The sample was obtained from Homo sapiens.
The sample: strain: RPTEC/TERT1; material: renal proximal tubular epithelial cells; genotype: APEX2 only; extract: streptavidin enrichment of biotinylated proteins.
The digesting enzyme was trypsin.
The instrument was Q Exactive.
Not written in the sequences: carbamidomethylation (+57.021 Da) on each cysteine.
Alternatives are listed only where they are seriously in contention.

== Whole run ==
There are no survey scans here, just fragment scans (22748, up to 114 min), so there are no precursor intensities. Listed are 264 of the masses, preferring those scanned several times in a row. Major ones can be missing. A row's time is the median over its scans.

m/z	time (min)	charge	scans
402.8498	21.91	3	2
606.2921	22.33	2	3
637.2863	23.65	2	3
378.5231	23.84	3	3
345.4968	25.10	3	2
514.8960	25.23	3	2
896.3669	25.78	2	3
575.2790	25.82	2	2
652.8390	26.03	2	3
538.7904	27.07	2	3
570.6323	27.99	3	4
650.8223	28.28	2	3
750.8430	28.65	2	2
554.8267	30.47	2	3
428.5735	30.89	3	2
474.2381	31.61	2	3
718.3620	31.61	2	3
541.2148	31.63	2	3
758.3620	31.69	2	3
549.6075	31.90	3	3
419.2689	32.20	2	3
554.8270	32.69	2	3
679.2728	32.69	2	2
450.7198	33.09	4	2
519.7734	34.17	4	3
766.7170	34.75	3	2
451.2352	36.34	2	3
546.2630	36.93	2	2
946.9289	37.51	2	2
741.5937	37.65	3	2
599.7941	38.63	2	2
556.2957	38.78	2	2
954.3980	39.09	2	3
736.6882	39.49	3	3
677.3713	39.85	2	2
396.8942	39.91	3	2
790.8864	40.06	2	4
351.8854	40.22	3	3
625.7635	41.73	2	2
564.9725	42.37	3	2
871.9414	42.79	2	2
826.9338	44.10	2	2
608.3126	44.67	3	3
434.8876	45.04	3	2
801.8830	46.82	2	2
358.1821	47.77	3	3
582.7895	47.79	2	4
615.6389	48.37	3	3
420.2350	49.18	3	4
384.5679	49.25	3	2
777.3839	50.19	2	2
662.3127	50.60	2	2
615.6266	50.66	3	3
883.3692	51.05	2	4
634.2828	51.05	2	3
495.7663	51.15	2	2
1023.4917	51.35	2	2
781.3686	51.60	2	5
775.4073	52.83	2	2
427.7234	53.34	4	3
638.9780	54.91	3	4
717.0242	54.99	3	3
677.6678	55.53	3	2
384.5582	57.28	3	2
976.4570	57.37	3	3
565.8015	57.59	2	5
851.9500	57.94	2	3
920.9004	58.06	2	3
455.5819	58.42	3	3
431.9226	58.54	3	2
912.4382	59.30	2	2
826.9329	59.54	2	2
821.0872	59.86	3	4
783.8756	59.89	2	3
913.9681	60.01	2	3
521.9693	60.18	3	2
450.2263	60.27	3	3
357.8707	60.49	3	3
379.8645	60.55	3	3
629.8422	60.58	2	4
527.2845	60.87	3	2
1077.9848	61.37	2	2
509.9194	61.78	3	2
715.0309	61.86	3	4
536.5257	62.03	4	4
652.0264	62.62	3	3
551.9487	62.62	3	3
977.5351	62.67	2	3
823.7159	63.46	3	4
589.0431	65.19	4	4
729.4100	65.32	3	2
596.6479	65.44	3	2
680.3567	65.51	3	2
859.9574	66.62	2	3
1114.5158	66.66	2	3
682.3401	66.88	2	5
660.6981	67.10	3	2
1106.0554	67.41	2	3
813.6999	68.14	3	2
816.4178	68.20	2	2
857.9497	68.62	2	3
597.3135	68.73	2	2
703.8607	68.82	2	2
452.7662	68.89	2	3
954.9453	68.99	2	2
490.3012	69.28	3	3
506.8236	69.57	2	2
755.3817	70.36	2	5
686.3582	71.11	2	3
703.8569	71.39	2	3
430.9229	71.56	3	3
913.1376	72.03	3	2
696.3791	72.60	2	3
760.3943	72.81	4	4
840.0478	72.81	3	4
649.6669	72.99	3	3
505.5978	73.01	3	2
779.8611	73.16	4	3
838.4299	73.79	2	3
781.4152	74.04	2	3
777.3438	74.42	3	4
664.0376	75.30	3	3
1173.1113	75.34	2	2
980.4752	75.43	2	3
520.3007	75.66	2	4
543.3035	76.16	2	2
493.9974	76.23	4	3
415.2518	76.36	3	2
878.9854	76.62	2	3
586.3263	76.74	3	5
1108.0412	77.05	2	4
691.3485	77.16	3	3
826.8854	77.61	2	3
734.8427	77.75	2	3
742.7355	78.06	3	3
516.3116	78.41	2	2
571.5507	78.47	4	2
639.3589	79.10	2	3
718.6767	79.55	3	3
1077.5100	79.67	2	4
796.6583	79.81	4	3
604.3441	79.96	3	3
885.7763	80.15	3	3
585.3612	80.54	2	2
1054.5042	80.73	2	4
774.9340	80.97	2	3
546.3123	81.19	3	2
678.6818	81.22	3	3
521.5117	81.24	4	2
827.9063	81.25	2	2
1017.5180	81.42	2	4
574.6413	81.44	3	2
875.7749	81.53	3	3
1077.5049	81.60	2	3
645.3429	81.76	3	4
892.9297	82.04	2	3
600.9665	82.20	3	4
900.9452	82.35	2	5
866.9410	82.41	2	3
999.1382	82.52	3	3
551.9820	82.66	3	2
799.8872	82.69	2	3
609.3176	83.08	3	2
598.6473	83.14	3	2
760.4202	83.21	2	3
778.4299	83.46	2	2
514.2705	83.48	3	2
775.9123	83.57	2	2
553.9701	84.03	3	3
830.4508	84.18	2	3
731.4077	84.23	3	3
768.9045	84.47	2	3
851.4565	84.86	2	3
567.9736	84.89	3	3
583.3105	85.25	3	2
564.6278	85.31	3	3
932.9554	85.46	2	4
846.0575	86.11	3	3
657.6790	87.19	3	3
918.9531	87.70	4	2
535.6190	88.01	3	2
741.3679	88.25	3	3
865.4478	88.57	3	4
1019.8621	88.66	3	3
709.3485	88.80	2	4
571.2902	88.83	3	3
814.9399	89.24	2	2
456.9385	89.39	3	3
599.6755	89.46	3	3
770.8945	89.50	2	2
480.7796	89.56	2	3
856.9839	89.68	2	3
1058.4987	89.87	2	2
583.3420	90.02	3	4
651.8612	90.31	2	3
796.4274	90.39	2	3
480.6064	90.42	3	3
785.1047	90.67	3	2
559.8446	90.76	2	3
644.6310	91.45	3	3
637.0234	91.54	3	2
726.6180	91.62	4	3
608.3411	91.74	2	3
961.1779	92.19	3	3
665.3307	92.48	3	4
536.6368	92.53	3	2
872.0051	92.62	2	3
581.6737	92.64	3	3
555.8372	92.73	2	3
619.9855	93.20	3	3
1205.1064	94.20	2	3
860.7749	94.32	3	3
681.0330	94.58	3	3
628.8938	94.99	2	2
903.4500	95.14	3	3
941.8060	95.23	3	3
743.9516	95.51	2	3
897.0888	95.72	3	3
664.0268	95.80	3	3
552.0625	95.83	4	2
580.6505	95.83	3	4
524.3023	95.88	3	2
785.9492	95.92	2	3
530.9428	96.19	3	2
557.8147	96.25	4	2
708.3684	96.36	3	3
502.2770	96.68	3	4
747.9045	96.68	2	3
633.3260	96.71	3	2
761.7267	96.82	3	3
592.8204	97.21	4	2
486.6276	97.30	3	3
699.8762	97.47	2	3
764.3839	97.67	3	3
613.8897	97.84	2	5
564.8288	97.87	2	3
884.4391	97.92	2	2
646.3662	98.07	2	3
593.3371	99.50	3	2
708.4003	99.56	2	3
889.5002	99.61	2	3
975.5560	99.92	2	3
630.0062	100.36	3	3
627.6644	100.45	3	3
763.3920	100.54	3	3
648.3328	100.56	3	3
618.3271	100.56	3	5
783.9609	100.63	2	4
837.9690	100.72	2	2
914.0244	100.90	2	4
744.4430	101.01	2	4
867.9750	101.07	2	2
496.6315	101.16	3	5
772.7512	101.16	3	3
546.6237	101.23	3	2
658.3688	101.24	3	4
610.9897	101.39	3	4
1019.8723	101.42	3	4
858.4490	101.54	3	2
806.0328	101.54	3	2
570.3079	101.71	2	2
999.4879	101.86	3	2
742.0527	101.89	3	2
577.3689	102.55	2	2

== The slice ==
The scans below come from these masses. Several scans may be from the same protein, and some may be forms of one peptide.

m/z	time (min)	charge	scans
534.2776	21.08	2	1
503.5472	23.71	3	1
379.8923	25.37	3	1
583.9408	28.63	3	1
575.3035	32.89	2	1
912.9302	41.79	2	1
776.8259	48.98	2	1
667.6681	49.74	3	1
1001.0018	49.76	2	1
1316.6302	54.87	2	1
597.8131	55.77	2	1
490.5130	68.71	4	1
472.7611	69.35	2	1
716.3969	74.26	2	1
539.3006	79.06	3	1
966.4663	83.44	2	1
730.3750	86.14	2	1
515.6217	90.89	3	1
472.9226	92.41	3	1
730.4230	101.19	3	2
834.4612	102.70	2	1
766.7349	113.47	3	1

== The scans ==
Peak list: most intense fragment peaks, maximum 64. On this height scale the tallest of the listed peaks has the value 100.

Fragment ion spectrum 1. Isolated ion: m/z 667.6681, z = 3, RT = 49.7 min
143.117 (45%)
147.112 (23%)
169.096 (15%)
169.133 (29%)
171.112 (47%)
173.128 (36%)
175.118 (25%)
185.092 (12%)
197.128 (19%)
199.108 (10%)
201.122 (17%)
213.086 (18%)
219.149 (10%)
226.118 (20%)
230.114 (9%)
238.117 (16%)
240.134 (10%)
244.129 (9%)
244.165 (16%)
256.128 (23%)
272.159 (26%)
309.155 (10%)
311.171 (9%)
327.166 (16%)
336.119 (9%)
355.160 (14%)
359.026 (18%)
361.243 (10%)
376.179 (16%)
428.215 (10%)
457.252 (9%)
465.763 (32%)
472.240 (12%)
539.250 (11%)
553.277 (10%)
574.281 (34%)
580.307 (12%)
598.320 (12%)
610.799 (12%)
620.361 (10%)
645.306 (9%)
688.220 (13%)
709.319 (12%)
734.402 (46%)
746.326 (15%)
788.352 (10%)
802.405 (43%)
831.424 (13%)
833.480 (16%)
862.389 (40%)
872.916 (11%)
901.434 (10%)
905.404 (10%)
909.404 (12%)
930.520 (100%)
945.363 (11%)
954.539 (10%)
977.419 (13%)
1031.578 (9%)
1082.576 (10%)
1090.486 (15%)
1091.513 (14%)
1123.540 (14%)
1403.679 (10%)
Possible identities:
- AVTPASAPDCTPVNSATTLK | 0.99
Fragment annotation: 147.11 y1 | 361.24 y3 | 620.36 y6 | 734.40 y7 | 833.48 y8 | 930.52 y9 | 465.76 y9²⁺ | 1031.58 y10 | 1403.68 y13 | 171.11 b2 | 272.16 b3 | 598.32 b7 | 457.25 y9-NH3²⁺ | 645.31 y12-NH3²⁺ | 580.31 b7-H2O | 143.12 a2 | 244.17 a3 | 230.11 internal ASA | 238.12 internal PAS-H2O | 256.13 internal PAS | 311.17 internal PVN | 327.17 internal PASA

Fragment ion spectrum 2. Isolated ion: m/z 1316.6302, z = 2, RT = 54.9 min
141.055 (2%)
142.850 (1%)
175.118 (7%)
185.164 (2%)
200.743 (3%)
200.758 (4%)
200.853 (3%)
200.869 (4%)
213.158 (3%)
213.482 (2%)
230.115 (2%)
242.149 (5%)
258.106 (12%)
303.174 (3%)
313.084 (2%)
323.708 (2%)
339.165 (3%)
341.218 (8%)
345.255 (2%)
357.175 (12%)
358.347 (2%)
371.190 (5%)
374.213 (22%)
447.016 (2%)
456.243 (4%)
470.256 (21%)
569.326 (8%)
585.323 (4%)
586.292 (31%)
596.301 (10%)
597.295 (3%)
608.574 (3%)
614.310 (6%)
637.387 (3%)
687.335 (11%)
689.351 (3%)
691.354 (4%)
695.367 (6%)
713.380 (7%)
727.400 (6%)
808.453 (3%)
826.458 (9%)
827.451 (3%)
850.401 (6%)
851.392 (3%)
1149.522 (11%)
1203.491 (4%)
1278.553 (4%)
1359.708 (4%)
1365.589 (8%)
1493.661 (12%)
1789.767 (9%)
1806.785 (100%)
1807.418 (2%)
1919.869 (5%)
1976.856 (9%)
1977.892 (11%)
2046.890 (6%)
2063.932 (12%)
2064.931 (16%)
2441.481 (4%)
Possible identities:
- VIQEVSGLPSEGASEGNQYTPDAQR | 0.99
Fragment annotation: 175.12 y1 | 303.17 y2 | 374.21 y3 | 586.29 y5 | 687.34 y6 | 850.40 y7 | 1149.52 y10 | 1278.55 y11 | 1365.59 y12 | 1493.66 y14 | 1806.79 y17 | 1919.87 y18 | 1976.86 y19 | 2063.93 y20 | 213.16 b2 | 341.22 b3 | 470.26 b4 | 569.33 b5 | 713.38 b7 | 826.46 b8 | 1789.77 y17-NH3 | 2046.89 y20-NH3 | 695.37 b7-H2O | 808.45 b8-H2O | 185.16 a2 | 242.15 internal IQ | 258.11 internal QE | 339.17 internal QEV-H2O | 357.18 internal QEV | 371.19 internal IQE | 2064.93 y20 M+1

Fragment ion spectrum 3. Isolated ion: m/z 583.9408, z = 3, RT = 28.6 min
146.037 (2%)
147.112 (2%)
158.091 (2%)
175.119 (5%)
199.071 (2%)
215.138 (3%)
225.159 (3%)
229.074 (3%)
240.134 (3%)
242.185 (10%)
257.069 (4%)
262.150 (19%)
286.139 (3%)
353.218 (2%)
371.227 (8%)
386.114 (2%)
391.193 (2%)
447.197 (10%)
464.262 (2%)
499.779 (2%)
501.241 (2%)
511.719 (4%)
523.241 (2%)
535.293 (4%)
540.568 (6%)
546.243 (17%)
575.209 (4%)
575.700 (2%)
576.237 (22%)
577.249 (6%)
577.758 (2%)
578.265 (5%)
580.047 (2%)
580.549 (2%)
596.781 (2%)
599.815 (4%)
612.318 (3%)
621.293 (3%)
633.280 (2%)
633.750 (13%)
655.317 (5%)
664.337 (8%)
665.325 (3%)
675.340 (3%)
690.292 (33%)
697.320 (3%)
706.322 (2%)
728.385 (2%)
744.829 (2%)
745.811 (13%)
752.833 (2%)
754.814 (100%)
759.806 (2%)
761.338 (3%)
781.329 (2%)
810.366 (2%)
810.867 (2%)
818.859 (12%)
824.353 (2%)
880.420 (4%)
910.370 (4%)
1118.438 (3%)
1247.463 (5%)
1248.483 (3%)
Possible identities:
- LKEIDEECRGEESR | 0.99
Fragment annotation: 175.12 y1 | 262.15 y2 | 391.19 y3 | 577.25 y5 | 447.20 y7²⁺ | 511.72 y8²⁺ | 576.24 y9²⁺ | 633.75 y10²⁺ | 690.29 y11²⁺ | 754.81 y12²⁺ | 818.86 y13²⁺ | 546.24 y13³⁺ | 242.19 b2 | 371.23 b3 | 728.39 b6 | 744.83 b12²⁺ | 158.09 y1-NH3 | 1248.48 y10-H2O | 745.81 y12-H2O²⁺ | 225.16 b2-NH3 | 353.22 b3-H2O | 578.27 parent-NH3³⁺

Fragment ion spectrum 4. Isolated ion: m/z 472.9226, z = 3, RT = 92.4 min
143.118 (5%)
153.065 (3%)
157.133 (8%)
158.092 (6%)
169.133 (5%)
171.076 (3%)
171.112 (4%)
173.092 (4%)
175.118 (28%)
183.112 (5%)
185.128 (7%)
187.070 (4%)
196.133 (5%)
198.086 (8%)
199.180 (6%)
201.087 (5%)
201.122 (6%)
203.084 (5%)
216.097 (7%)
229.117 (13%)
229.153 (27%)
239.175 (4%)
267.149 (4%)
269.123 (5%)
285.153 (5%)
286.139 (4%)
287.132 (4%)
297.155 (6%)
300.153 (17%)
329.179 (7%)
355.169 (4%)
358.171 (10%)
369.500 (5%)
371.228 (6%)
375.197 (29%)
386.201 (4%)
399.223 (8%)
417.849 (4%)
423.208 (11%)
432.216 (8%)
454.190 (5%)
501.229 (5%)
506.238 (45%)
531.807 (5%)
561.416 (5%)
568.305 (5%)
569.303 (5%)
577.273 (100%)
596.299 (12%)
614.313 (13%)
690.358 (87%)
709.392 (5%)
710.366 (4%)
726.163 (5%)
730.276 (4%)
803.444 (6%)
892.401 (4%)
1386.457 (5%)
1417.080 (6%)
Possible identities:
- LDAVNTLLAMAER | 0.99
Fragment annotation: 175.12 y1 | 375.20 y3 | 506.24 y4 | 577.27 y5 | 690.36 y6 | 803.44 y7 | 229.12 b2 | 300.15 b3 | 399.22 b4 | 614.31 b6 | 158.09 y1-NH3 | 287.13 y2-NH3 | 358.17 y3-NH3 | 596.30 b6-H2O | 709.39 b7-H2O | 710.37 b7-NH3 | 201.12 a2 | 371.23 a4 | 143.12 internal AV-CO | 157.13 internal LA-CO | 171.11 internal AV | 173.09 internal AE-CO | 185.13 internal LA | 187.07 internal DA | 198.09 internal NT-H2O | 201.09 internal AE | 203.08 internal AM | 216.10 internal NT | 285.15 internal AVN | 286.14 internal DAV | 329.18 internal NTL | 386.20 internal AVNT

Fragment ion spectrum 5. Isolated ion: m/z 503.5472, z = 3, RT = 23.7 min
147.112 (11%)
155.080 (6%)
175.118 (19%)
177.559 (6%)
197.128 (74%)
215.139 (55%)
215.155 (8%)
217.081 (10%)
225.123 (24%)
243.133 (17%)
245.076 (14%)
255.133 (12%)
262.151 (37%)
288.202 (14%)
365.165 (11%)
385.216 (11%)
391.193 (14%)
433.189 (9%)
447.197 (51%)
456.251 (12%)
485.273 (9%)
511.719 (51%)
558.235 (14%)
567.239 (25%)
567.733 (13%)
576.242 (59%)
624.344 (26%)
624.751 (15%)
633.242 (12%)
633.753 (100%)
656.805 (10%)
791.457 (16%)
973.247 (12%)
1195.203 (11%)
Compared with scan 3, this peptide measures about 241.18 Da lighter. The peaks in common include that scan's y1, y2, y3, y7²⁺, y8²⁺, y9²⁺ and y10²⁺.
Possible identities:
- EIDEECRGEESR | 0.99
Fragment annotation: 175.12 y1 | 262.15 y2 | 391.19 y3 | 447.20 y7²⁺ | 511.72 y8²⁺ | 576.24 y9²⁺ | 633.75 y10²⁺ | 243.13 b2 | 567.24 y9-H2O²⁺ | 624.75 y10-H2O²⁺ | 225.12 b2-H2O | 215.14 a2 | 217.08 internal ES | 245.08 internal DE

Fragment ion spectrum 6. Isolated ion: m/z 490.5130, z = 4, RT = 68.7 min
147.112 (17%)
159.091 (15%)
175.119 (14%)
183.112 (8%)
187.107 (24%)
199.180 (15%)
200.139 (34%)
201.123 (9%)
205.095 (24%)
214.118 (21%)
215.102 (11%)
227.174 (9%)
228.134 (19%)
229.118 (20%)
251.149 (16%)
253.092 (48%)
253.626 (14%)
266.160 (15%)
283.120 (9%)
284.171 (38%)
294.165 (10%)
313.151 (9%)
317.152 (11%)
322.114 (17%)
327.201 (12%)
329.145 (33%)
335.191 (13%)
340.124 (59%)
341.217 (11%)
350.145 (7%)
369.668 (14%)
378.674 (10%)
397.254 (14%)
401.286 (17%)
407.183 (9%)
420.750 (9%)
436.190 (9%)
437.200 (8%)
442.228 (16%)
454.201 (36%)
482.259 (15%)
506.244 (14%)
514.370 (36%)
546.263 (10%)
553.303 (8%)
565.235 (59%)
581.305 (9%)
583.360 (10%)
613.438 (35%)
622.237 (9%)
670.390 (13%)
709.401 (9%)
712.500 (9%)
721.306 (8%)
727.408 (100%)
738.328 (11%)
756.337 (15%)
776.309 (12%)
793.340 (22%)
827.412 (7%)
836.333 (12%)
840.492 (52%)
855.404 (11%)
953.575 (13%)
Possible identities:
- DHSPQLDVNLLGSSVIHK | 0.99
Fragment annotation: 147.11 y1 | 284.17 y2 | 397.25 y3 | 583.36 y5 | 670.39 y6 | 727.41 y7 | 840.49 y8 | 420.75 y8²⁺ | 953.58 y9 | 253.09 b2 | 340.12 b3 | 565.24 b5 | 283.12 b5²⁺ | 793.34 b7 | 266.16 y2-H2O | 709.40 y7-H2O | 322.11 b3-H2O | 187.11 internal SV | 199.18 internal LL-CO | 200.14 internal NL-CO | 201.12 internal LD-CO | 214.12 internal VN | 215.10 internal DV | 227.17 internal LL | 228.13 internal NL | 229.12 internal LD | 251.15 internal IH | 313.15 internal SPQ | 327.20 internal VNL | 329.15 internal DVN | 341.22 internal NLL | 442.23 internal LDVN

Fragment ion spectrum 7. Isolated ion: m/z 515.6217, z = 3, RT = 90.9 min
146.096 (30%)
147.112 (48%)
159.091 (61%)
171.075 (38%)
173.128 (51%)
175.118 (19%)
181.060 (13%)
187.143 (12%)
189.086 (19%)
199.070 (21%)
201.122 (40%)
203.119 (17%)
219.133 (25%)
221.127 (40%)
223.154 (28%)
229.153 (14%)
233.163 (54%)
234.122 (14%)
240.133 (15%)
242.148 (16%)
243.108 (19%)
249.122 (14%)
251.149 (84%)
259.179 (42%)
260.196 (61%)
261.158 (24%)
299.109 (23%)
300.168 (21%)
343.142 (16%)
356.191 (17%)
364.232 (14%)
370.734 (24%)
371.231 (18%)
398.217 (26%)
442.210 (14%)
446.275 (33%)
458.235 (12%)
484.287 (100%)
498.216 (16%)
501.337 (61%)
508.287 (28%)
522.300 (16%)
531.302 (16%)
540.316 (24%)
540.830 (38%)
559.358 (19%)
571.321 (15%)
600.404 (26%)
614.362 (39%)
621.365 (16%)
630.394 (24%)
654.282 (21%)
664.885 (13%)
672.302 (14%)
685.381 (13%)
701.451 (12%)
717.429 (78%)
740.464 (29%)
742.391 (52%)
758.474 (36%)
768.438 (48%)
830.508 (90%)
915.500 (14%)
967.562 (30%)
Possible identities:
- ESTFLHLSALWLK | 0.99
Fragment annotation: 147.11 y1 | 260.20 y2 | 446.28 y3 | 559.36 y4 | 630.39 y5 | 717.43 y6 | 830.51 y7 | 967.56 y8 | 484.29 y8²⁺ | 540.83 y9²⁺ | 614.36 y10²⁺ | 664.89 y11²⁺ | 458.24 b8²⁺ | 199.07 b2-H2O | 189.09 a2 | 364.23 internal LHL | 398.22 internal FLH | 159.09 imm(W)

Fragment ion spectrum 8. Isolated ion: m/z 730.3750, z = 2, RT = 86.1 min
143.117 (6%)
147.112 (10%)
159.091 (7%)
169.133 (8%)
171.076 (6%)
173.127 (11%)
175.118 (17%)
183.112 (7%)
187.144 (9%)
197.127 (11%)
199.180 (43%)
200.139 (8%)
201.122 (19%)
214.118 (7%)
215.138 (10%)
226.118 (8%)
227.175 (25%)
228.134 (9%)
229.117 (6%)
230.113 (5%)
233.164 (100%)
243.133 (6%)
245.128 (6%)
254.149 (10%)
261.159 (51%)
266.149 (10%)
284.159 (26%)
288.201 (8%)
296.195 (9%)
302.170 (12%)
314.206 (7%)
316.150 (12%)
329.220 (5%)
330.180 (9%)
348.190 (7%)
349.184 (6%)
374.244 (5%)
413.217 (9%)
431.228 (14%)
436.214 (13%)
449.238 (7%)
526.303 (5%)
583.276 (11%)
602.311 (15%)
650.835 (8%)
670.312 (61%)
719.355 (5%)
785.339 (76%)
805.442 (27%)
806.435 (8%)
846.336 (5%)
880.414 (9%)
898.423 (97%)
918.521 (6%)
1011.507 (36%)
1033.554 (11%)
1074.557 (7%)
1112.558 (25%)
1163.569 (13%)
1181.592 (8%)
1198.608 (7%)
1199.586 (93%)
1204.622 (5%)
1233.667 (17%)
Possible identities:
- FLSTLLDSFSSSR | 0.99
Fragment annotation: 175.12 y1 | 349.18 y3 | 436.21 y4 | 583.28 y5 | 670.31 y6 | 785.34 y7 | 898.42 y8 | 1011.51 y9 | 1112.56 y10 | 1199.59 y11 | 261.16 b2 | 348.19 b3 | 449.24 b4 | 1198.61 b11 | 880.41 y8-H2O | 330.18 b3-H2O | 431.23 b4-H2O | 233.16 a2 | 173.13 internal LS-CO | 183.11 internal LS-H2O | 187.14 internal TL-CO | 197.13 internal TL-H2O | 201.12 internal LS | 215.14 internal TL | 229.12 internal LD | 284.16 internal LST-H2O | 302.17 internal LST | 316.15 internal LDS
Probably co-isolated: IISLDLPVAEVYK, 2+, precursor 730.42. Ions: 147.11 y1 | 227.18 b2 | 314.21 b3 | 805.44 y7 | 918.52 y8 | 1033.55 y9 | 1233.67 y11

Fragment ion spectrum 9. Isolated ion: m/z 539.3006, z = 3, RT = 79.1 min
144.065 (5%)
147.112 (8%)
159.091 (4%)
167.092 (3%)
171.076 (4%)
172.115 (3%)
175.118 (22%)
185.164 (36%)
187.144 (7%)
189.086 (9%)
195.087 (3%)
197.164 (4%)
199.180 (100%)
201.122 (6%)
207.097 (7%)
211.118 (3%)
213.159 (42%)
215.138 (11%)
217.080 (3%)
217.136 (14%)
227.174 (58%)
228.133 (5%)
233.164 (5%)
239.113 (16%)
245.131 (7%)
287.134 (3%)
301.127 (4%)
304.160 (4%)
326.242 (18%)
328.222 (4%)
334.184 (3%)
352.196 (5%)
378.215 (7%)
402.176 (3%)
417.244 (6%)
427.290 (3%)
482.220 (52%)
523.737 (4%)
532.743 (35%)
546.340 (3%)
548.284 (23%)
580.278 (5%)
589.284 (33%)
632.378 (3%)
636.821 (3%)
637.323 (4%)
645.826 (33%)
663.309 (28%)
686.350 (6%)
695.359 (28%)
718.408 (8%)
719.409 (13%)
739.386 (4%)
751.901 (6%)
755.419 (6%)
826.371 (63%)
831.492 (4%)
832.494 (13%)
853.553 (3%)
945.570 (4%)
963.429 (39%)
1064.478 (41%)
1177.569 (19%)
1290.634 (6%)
Possible identities:
- LLVLLTHYDMIER | 0.99
Fragment annotation: 175.12 y1 | 304.16 y2 | 417.24 y3 | 548.28 y4 | 663.31 y5 | 826.37 y6 | 963.43 y7 | 482.22 y7²⁺ | 1064.48 y8 | 532.74 y8²⁺ | 1177.57 y9 | 589.28 y9²⁺ | 1290.63 y10 | 645.83 y10²⁺ | 695.36 y11²⁺ | 751.90 y12²⁺ | 227.17 b2 | 326.24 b3 | 287.13 y2-NH3 | 523.74 y8-H2O²⁺ | 580.28 y9-H2O²⁺ | 636.82 y10-H2O²⁺ | 686.35 y11-H2O²⁺ | 199.18 a2 | 185.16 internal LV-CO | 187.14 internal LT-CO | 211.12 internal TH-CO | 213.16 internal LV | 215.14 internal LT | 217.14 internal MI-CO | 239.11 internal TH | 245.13 internal MI | 301.13 internal HY | 328.22 internal LLT | 334.18 internal LTH-H2O | 352.20 internal LTH | 402.18 internal THY | 427.29 internal VLLT | 637.32 y10-H2O²⁺ M+1

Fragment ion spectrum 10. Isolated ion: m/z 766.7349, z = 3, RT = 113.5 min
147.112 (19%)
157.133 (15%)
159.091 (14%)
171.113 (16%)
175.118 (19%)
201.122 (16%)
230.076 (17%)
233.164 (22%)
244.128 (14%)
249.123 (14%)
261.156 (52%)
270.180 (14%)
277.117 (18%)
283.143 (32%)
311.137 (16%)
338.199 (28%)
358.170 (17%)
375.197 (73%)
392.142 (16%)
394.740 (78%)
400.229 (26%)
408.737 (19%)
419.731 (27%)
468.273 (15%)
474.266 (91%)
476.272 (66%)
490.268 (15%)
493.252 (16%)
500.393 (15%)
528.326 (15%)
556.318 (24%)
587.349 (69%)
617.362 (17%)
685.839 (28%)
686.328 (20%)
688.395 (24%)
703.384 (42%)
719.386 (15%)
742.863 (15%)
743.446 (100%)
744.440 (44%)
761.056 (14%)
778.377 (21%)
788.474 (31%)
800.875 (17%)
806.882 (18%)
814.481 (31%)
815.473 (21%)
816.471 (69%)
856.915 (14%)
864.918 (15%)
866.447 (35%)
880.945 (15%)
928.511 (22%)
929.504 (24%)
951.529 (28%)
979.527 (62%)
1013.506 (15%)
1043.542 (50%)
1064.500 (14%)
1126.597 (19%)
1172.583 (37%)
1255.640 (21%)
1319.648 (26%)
Possible identities:
- RKDGVFLYFEDNAGVIVNNK | 0.99
Fragment annotation: 147.11 y1 | 261.16 y2 | 375.20 y3 | 474.27 y4 | 587.35 y5 | 743.45 y7 | 814.48 y8 | 928.51 y9 | 1043.54 y10 | 1172.58 y11 | 1319.65 y12 | 400.23 b3 | 556.32 b5 | 703.38 b6 | 816.47 b7 | 408.74 b7²⁺ | 979.53 b8 | 490.27 b8²⁺ | 1126.60 b9 | 1255.64 b10 | 685.84 b11²⁺ | 742.86 b12²⁺ | 778.38 b13²⁺ | 806.88 b14²⁺ | 244.13 y2-NH3 | 358.17 y3-NH3 | 528.33 a5 | 788.47 a7 | 761.06 parent-NH3³⁺ | 230.08 internal DN | 249.12 internal FE-CO | 270.18 internal GVI | 277.12 internal FE | 283.14 internal YF-CO | 311.14 internal YF | 392.14 internal FED

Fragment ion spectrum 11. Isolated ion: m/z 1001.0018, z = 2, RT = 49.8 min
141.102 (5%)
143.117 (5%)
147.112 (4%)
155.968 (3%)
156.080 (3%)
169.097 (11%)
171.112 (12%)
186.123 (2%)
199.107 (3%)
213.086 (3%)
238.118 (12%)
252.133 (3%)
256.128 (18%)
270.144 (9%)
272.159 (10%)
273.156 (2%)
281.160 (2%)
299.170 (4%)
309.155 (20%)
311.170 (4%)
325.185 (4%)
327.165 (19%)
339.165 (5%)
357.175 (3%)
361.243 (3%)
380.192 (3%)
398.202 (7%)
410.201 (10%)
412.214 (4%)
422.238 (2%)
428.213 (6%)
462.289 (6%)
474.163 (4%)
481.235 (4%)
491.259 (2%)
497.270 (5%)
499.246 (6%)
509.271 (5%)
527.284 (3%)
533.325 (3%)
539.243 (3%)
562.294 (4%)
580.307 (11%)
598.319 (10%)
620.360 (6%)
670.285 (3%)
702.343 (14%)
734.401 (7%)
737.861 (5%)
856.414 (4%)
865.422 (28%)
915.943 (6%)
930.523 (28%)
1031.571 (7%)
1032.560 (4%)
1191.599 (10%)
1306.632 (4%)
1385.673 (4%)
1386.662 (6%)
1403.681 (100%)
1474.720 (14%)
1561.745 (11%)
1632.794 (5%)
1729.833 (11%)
The same neutral mass as scan 1, in a different charge state and at about the same time. Recurring here: scan 1's b7, y1, y3, y6, y7, y9, y10 and y13.
Possible identities:
- AVTPASAPDCTPVNSATTLK | 0.99
Fragment annotation: 147.11 y1 | 361.24 y3 | 462.29 y4 | 533.33 y5 | 620.36 y6 | 734.40 y7 | 930.52 y9 | 1031.57 y10 | 1191.60 y11 | 1306.63 y12 | 1403.68 y13 | 702.34 y13²⁺ | 1474.72 y14 | 737.86 y14²⁺ | 1561.75 y15 | 1632.79 y16 | 1729.83 y17 | 865.42 y17²⁺ | 915.94 y18²⁺ | 171.11 b2 | 272.16 b3 | 527.28 b6 | 598.32 b7 | 1385.67 y13-H2O | 1386.66 y13-NH3 | 856.41 y17-H2O²⁺ | 422.24 b5-H2O | 509.27 b6-H2O | 580.31 b7-H2O | 143.12 a2 | 141.10 internal PA-CO | 169.10 internal PA | 199.11 internal TP | 213.09 internal PD | 238.12 internal PAS-H2O | 252.13 internal TPA-H2O | 256.13 internal PAS | 270.14 internal TPA | 311.17 internal PVN | 327.17 internal PASA | 357.18 internal TPAS | 398.20 internal PVNS | 412.21 internal TPVN | 474.16 internal PDCT | 539.24 internal PASAPD | 670.29 internal PDCTPV

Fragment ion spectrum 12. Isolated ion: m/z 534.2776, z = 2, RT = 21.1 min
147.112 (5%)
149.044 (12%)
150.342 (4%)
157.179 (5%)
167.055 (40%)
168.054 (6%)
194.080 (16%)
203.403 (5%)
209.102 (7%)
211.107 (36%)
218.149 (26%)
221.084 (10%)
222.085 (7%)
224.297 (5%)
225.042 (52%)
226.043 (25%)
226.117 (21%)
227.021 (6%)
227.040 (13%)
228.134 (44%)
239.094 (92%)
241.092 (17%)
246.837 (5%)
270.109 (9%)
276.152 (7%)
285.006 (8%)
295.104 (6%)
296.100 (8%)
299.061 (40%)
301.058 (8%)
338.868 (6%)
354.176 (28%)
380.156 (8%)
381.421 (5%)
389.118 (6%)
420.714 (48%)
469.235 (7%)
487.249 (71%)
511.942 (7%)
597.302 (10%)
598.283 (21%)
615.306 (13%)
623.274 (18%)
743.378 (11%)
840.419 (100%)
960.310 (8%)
Possible identities:
- VQPQQPGDAK | 0.99
Fragment annotation: 147.11 y1 | 218.15 y2 | 487.25 y5 | 615.31 y6 | 840.42 y8 | 420.71 y8²⁺ | 228.13 b2 | 469.24 y5-H2O | 597.30 y6-H2O | 598.28 y6-NH3 | 211.11 b2-NH3 | 226.12 internal QP | 270.11 internal PGD | 354.18 internal QPQ | 623.27 internal PQQPGD

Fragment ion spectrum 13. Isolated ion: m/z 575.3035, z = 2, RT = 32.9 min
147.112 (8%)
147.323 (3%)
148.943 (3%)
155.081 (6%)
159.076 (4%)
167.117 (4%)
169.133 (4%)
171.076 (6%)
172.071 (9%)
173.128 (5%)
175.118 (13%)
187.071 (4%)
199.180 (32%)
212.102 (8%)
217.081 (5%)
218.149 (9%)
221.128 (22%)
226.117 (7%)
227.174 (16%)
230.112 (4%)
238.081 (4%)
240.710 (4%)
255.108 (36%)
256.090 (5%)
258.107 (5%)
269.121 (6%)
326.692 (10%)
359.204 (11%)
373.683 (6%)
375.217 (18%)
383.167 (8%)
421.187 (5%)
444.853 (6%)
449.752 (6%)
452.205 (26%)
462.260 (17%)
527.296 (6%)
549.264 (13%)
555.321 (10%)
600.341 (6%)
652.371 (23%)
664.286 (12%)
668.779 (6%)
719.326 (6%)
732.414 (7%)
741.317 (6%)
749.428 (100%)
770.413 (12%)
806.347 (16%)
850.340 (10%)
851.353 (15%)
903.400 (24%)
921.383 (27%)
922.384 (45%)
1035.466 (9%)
Possible identities:
- NGTQPPPVPSR | 0.99
Fragment annotation: 175.12 y1 | 359.20 y3 | 555.32 y5 | 652.37 y6 | 326.69 y6²⁺ | 749.43 y7 | 375.22 y7²⁺ | 172.07 b2 | 255.11 b3-H2O | 256.09 b3-NH3 | 383.17 b4-H2O

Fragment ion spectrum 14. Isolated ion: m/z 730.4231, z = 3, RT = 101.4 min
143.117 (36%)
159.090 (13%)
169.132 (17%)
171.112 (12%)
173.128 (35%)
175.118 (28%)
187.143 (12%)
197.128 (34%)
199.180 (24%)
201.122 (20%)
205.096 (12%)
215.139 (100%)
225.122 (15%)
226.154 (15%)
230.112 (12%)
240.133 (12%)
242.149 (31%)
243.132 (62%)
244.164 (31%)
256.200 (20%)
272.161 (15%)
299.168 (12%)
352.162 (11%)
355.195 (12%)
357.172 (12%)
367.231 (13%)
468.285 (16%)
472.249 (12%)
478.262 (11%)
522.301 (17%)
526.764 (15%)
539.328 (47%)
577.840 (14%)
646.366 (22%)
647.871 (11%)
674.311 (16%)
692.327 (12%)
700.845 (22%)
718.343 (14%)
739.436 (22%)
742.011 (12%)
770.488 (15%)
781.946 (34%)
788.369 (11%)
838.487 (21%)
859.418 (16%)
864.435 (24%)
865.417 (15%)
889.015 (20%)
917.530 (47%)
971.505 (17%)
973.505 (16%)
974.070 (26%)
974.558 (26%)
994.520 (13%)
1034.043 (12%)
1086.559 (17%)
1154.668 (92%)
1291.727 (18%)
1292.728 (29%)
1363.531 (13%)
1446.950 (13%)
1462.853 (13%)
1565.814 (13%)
Possible identities:
- ELLGTITAVHPEIISVLLDR | 0.90
Fragment annotation: 175.12 y1 | 1154.67 y10 | 577.84 y10²⁺ | 1291.73 y11 | 646.37 y11²⁺ | 781.95 y14²⁺ | 838.49 y15²⁺ | 889.02 y16²⁺ | 917.53 y17²⁺ | 974.07 y18²⁺ | 243.13 b2 | 225.12 b2-H2O | 215.14 a2 | 272.16 internal LGT

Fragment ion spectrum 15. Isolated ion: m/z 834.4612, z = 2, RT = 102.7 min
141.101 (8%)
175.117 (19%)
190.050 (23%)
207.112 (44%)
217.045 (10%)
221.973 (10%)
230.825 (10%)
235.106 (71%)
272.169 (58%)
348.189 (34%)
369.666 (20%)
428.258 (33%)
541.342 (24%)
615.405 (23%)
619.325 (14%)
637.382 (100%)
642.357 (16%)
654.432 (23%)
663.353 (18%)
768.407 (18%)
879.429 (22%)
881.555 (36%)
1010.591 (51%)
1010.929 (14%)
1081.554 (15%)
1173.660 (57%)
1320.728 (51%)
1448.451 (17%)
Possible identities:
- SFIFYENLLLGVPR | 0.99
Fragment annotation: 175.12 y1 | 272.17 y2 | 428.26 y4 | 541.34 y5 | 654.43 y6 | 881.56 y8 | 1010.59 y9 | 1173.66 y10 | 1320.73 y11 | 235.11 b2 | 348.19 b3 | 207.11 a2

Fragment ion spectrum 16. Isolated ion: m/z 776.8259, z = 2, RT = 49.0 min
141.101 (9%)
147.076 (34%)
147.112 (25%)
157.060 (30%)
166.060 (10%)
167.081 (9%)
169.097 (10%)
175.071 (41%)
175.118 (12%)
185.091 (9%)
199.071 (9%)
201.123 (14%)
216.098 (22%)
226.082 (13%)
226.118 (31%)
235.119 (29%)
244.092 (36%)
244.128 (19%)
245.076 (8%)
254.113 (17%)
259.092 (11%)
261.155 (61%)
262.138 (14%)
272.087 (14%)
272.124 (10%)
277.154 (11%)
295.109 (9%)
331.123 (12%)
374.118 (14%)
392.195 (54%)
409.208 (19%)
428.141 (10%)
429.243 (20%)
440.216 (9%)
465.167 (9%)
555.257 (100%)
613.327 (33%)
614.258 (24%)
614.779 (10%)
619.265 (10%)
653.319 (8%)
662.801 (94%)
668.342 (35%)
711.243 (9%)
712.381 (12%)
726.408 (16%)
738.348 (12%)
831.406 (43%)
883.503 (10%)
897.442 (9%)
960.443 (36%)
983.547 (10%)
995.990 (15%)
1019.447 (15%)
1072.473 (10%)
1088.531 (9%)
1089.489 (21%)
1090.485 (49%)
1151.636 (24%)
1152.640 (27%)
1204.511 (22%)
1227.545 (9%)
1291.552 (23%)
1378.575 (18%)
Possible identities:
- SSSSDEEYIYMNK | 0.99
Fragment annotation: 147.11 y1 | 261.16 y2 | 392.20 y3 | 555.26 y4 | 668.34 y5 | 831.41 y6 | 960.44 y7 | 1089.49 y8 | 1204.51 y9 | 1291.55 y10 | 1378.58 y11 | 175.07 b2 | 244.13 y2-NH3 | 157.06 b2-H2O | 244.09 b3-H2O | 331.12 b4-H2O | 147.08 a2 | 245.08 internal DE | 259.09 internal EE | 277.15 internal YI | 295.11 internal YM | 374.12 internal DEE | 440.22 internal YIY

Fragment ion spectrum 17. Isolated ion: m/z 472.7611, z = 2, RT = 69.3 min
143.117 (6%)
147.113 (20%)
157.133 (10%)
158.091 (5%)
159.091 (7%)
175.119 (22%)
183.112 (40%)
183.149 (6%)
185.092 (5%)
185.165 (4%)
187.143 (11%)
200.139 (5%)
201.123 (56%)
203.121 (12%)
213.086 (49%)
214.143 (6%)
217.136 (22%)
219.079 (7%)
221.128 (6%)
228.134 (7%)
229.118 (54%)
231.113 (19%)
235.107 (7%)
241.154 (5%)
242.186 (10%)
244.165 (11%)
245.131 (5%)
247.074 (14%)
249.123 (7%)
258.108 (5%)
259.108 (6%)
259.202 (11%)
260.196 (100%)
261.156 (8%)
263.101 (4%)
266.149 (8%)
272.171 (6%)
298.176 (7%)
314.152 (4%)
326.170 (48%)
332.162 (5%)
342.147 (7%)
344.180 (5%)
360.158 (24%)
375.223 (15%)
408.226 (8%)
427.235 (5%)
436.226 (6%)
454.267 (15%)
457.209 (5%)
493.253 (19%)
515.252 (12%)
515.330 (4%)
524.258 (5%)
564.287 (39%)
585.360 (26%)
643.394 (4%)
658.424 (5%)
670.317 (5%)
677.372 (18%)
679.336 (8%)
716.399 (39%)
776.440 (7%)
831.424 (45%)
Possible identities:
- LDMIPDLK | 0.99
Fragment annotation: 147.11 y1 | 260.20 y2 | 375.22 y3 | 585.36 y5 | 716.40 y6 | 831.42 y7 | 229.12 b2 | 360.16 b3 | 242.19 y2-H2O | 454.27 y4-H2O | 342.15 b3-H2O | 201.12 a2 | 332.16 a3 | 185.09 internal PD-CO | 213.09 internal PD | 217.14 internal MI-CO | 219.08 internal DM-CO | 245.13 internal MI | 247.07 internal DM | 326.17 internal IPD | 457.21 internal DMIP

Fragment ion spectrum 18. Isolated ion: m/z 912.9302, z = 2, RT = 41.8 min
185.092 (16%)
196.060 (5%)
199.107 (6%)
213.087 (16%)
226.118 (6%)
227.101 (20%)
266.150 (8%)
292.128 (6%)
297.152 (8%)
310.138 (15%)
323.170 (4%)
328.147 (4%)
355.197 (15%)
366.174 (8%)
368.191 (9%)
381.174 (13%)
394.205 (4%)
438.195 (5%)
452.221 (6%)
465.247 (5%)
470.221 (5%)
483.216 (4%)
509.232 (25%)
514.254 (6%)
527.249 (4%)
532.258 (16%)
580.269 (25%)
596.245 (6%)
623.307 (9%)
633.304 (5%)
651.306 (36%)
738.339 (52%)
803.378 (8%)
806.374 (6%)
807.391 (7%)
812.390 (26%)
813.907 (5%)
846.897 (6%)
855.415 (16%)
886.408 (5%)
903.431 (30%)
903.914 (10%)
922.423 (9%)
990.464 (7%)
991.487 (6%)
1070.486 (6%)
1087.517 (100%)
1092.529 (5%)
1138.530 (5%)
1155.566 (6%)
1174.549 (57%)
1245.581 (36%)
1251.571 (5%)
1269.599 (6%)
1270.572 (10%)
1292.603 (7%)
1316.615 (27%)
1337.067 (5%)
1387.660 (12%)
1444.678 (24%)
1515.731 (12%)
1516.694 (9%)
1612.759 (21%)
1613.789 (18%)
Possible identities:
- DPPAGAAASPSPPLSSCSR | 0.99
Fragment annotation: 596.25 y5 | 806.37 y7 | 903.43 y8 | 990.46 y9 | 1087.52 y10 | 1174.55 y11 | 1245.58 y12 | 1316.62 y13 | 1387.66 y14 | 1444.68 y15 | 1515.73 y16 | 1612.76 y17 | 855.42 y18²⁺ | 213.09 b2 | 310.14 b3 | 381.17 b4 | 438.20 b5 | 509.23 b6 | 580.27 b7 | 651.31 b8 | 738.34 b9 | 922.42 b11 | 886.41 y8-NH3 | 1070.49 y10-NH3 | 846.90 y18-NH3²⁺ | 292.13 b3-H2O | 633.30 b8-H2O | 185.09 a2 | 903.91 parent-H2O²⁺ | 226.12 internal PAG | 266.15 internal PPA | 297.15 internal PAGA | 323.17 internal PPAG | 368.19 internal PAGAA | 394.21 internal PPAGA | 465.25 internal PPAGAA

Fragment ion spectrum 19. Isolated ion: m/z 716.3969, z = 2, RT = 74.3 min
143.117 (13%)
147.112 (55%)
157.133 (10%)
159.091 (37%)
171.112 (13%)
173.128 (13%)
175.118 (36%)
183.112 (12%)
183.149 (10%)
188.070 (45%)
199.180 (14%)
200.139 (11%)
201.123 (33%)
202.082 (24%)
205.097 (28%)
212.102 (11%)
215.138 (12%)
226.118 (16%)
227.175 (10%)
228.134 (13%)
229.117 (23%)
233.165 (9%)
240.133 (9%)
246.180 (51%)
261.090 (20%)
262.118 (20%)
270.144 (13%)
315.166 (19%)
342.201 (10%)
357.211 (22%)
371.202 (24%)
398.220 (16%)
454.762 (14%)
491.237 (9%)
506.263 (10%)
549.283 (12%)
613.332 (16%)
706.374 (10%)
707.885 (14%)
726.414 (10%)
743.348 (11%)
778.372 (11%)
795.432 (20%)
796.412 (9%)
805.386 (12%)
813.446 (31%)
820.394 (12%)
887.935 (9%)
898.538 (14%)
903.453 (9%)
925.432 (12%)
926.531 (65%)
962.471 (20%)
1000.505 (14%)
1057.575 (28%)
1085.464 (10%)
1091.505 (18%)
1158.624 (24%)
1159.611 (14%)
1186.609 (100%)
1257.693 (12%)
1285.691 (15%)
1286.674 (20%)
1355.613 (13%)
Possible identities:
- RVDLELSIMEVK | 0.99
Fragment annotation: 147.11 y1 | 246.18 y2 | 506.26 y4 | 706.37 y6 | 371.20 b3 | 613.33 b5 | 726.41 b6 | 813.45 b7 | 926.53 b8 | 1057.58 b9 | 1186.61 b10 | 1285.69 b11 | 357.21 y3-H2O | 795.43 b7-H2O | 796.41 b7-NH3 | 398.22 b7-H2O²⁺ | 454.76 b8-H2O²⁺ | 898.54 a8 | 1158.62 a10 | 1257.69 a11 | 707.89 parent-NH3²⁺ | 173.13 internal LS-CO | 183.11 internal LS-H2O | 201.12 internal LS | 229.12 internal DL | 261.09 internal ME

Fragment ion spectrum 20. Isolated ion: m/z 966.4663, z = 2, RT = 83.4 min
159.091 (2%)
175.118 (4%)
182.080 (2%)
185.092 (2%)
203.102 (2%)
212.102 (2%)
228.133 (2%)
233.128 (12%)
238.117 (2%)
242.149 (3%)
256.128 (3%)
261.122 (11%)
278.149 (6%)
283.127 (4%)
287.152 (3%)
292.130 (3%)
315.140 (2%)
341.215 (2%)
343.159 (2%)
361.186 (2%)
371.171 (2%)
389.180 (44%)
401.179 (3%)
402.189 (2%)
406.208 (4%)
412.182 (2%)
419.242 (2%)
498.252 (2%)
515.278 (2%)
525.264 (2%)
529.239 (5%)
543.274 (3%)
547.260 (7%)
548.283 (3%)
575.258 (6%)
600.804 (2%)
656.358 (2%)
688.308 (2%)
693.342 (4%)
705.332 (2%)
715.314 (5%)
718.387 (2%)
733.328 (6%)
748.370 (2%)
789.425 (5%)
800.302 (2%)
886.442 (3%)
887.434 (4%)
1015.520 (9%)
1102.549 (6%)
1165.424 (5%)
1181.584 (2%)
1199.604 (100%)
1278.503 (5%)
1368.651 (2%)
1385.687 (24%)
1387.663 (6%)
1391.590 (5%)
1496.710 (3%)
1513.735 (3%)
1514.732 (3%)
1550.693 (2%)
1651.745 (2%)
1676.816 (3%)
Possible identities:
- SAPYQWPSPEAGIELMR | 0.99
Fragment annotation: 175.12 y1 | 419.24 y3 | 548.28 y4 | 718.39 y6 | 789.43 y7 | 1015.52 y9 | 1102.55 y10 | 1199.60 y11 | 1385.69 y12 | 693.34 y12²⁺ | 1513.74 y13 | 1676.82 y14 | 887.43 y15²⁺ | 256.13 b3 | 733.33 b6 | 1181.58 y11-H2O | 1368.65 y12-NH3 | 1496.71 y13-NH3 | 748.37 y13-H2O²⁺ | 238.12 b3-H2O | 401.18 b4-H2O | 529.24 b5-H2O | 715.31 b6-H2O | 228.13 a3 | 705.33 a6 | 185.09 internal PS | 233.13 internal PY-CO | 242.15 internal AGI | 261.12 internal PY | 292.13 internal YQ | 371.17 internal WPS | 389.18 internal PYQ | 575.26 internal PYQW | 159.09 imm(W) | 1514.73 y13 M+1

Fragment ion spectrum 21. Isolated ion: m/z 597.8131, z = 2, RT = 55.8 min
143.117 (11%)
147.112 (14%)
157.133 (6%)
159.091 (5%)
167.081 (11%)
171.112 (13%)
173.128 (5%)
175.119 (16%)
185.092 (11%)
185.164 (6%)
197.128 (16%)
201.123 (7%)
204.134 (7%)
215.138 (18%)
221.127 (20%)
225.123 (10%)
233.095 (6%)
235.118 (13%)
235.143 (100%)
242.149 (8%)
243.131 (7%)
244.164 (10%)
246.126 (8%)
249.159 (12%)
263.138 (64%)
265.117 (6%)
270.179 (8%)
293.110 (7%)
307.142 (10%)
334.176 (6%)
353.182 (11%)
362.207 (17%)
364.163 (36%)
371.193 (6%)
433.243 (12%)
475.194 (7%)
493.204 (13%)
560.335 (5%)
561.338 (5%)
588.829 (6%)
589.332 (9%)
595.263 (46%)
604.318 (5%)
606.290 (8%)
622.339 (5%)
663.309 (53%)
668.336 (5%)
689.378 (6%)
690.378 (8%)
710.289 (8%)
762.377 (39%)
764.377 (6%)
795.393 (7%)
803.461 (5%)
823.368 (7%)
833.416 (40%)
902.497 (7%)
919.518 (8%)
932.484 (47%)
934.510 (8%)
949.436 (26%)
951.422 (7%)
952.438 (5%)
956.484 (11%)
Possible identities:
- YVVAVGLECGK | 0.99
Fragment annotation: 147.11 y1 | 204.13 y2 | 364.16 y3 | 493.20 y4 | 606.29 y5 | 663.31 y6 | 762.38 y7 | 833.42 y8 | 932.48 y9 | 263.14 b2 | 362.21 b3 | 433.24 b4 | 589.33 b6 | 475.19 y4-H2O | 235.14 a2 | 561.34 a6 | 143.12 internal VA-CO | 171.11 internal VA | 215.14 internal LE-CO | 225.12 internal LE-H2O | 243.13 internal LE | 270.18 internal VVA

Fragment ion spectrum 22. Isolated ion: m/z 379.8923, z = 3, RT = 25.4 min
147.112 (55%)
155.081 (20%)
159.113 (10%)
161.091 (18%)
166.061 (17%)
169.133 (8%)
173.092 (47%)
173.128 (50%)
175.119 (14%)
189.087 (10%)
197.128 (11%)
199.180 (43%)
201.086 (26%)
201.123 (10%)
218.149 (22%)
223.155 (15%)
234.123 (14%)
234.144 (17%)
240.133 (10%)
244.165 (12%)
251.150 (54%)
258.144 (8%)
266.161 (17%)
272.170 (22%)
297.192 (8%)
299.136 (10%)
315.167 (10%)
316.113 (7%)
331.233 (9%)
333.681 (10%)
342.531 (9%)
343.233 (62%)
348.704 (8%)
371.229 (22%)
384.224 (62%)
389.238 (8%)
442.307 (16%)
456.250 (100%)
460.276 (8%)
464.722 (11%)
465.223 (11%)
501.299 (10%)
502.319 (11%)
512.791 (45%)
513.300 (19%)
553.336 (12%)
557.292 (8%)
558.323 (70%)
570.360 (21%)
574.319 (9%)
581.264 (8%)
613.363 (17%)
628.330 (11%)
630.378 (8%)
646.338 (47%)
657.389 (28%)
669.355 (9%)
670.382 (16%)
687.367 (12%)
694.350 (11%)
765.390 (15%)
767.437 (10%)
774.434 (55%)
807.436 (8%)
Possible identities:
- ILHKGEELAK | 0.99
Fragment annotation: 147.11 y1 | 218.15 y2 | 331.23 y3 | 460.28 y4 | 646.34 y6 | 774.43 y7 | 456.25 y8²⁺ | 512.79 y9²⁺ | 807.44 b7 | 201.12 y2-NH3 | 628.33 y6-H2O | 199.18 a2 | 315.17 internal KGE | 316.11 internal GEE

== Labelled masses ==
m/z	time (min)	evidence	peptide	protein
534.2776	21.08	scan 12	VQPQQPGDAK	PKD2
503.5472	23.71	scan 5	EIDEECRGEESR	AFAP1L2
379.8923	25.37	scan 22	ILHKGEELAK	AFAP1L2
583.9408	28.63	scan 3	LKEIDEECRGEESR	AFAP1L2
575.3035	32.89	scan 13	NGTQPPPVPSR	GULP1
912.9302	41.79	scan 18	DPPAGAAASPSPPLSSCSR	PKD2
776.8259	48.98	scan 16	SSSSDEEYIYMNK	AFAP1L2
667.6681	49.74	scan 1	AVTPASAPDCTPVNSATTLK	AFAP1L2
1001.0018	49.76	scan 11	AVTPASAPDCTPVNSATTLK	AFAP1L2
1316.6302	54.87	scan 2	VIQEVSGLPSEGASEGNQYTPDAQR	AFAP1L2
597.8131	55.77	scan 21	YVVAVGLECGK	ELP2
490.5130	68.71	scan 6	DHSPQLDVNLLGSSVIHK	AFAP1L2
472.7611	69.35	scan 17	LDMIPDLK	MYOF
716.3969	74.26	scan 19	RVDLELSIMEVK	AFAP1L2
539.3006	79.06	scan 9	LLVLLTHYDMIER	GEN1
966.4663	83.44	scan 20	SAPYQWPSPEAGIELMR	AFAP1L2
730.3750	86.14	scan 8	FLSTLLDSFSSSR	LTN1
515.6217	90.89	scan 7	ESTFLHLSALWLK	LTN1
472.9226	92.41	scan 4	LDAVNTLLAMAER	MYOF
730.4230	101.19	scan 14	ELLGTITAVHPEIISVLLDR	EPG5
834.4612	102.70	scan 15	SFIFYENLLLGVPR	PKD2
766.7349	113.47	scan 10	RKDGVFLYFEDNAGVIVNNK	RPL23

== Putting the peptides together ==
- Scans 1, 2, 3, 5, 6, 11, 16, 19, 20 and 22: 9 peptides of Actin filament-associated protein 1-like 2 (AFAP1L2, Q8N4X5). These scans cover residues 47-59, 158-174, 211-228, 265-289, 417-426, 716-741 and 772-791 of its 818 residues.
- Scans 4 and 17: 2 peptides of Myoferlin (MYOF, Q9NZM1). These scans cover residues 654-666 and 1921-1928 of its 2061 residues.
- Scans 7 and 8: 2 peptides of E3 ubiquitin-protein ligase listerin (LTN1, O94822). These scans cover residues 616-628 and 892-904 of its 1766 residues.
- Scans 12, 15 and 18: 3 peptides of Polycystin-2 (PKD2, Q13563). These scans cover residues 7-16, 66-84 and 307-320 of its 968 residues.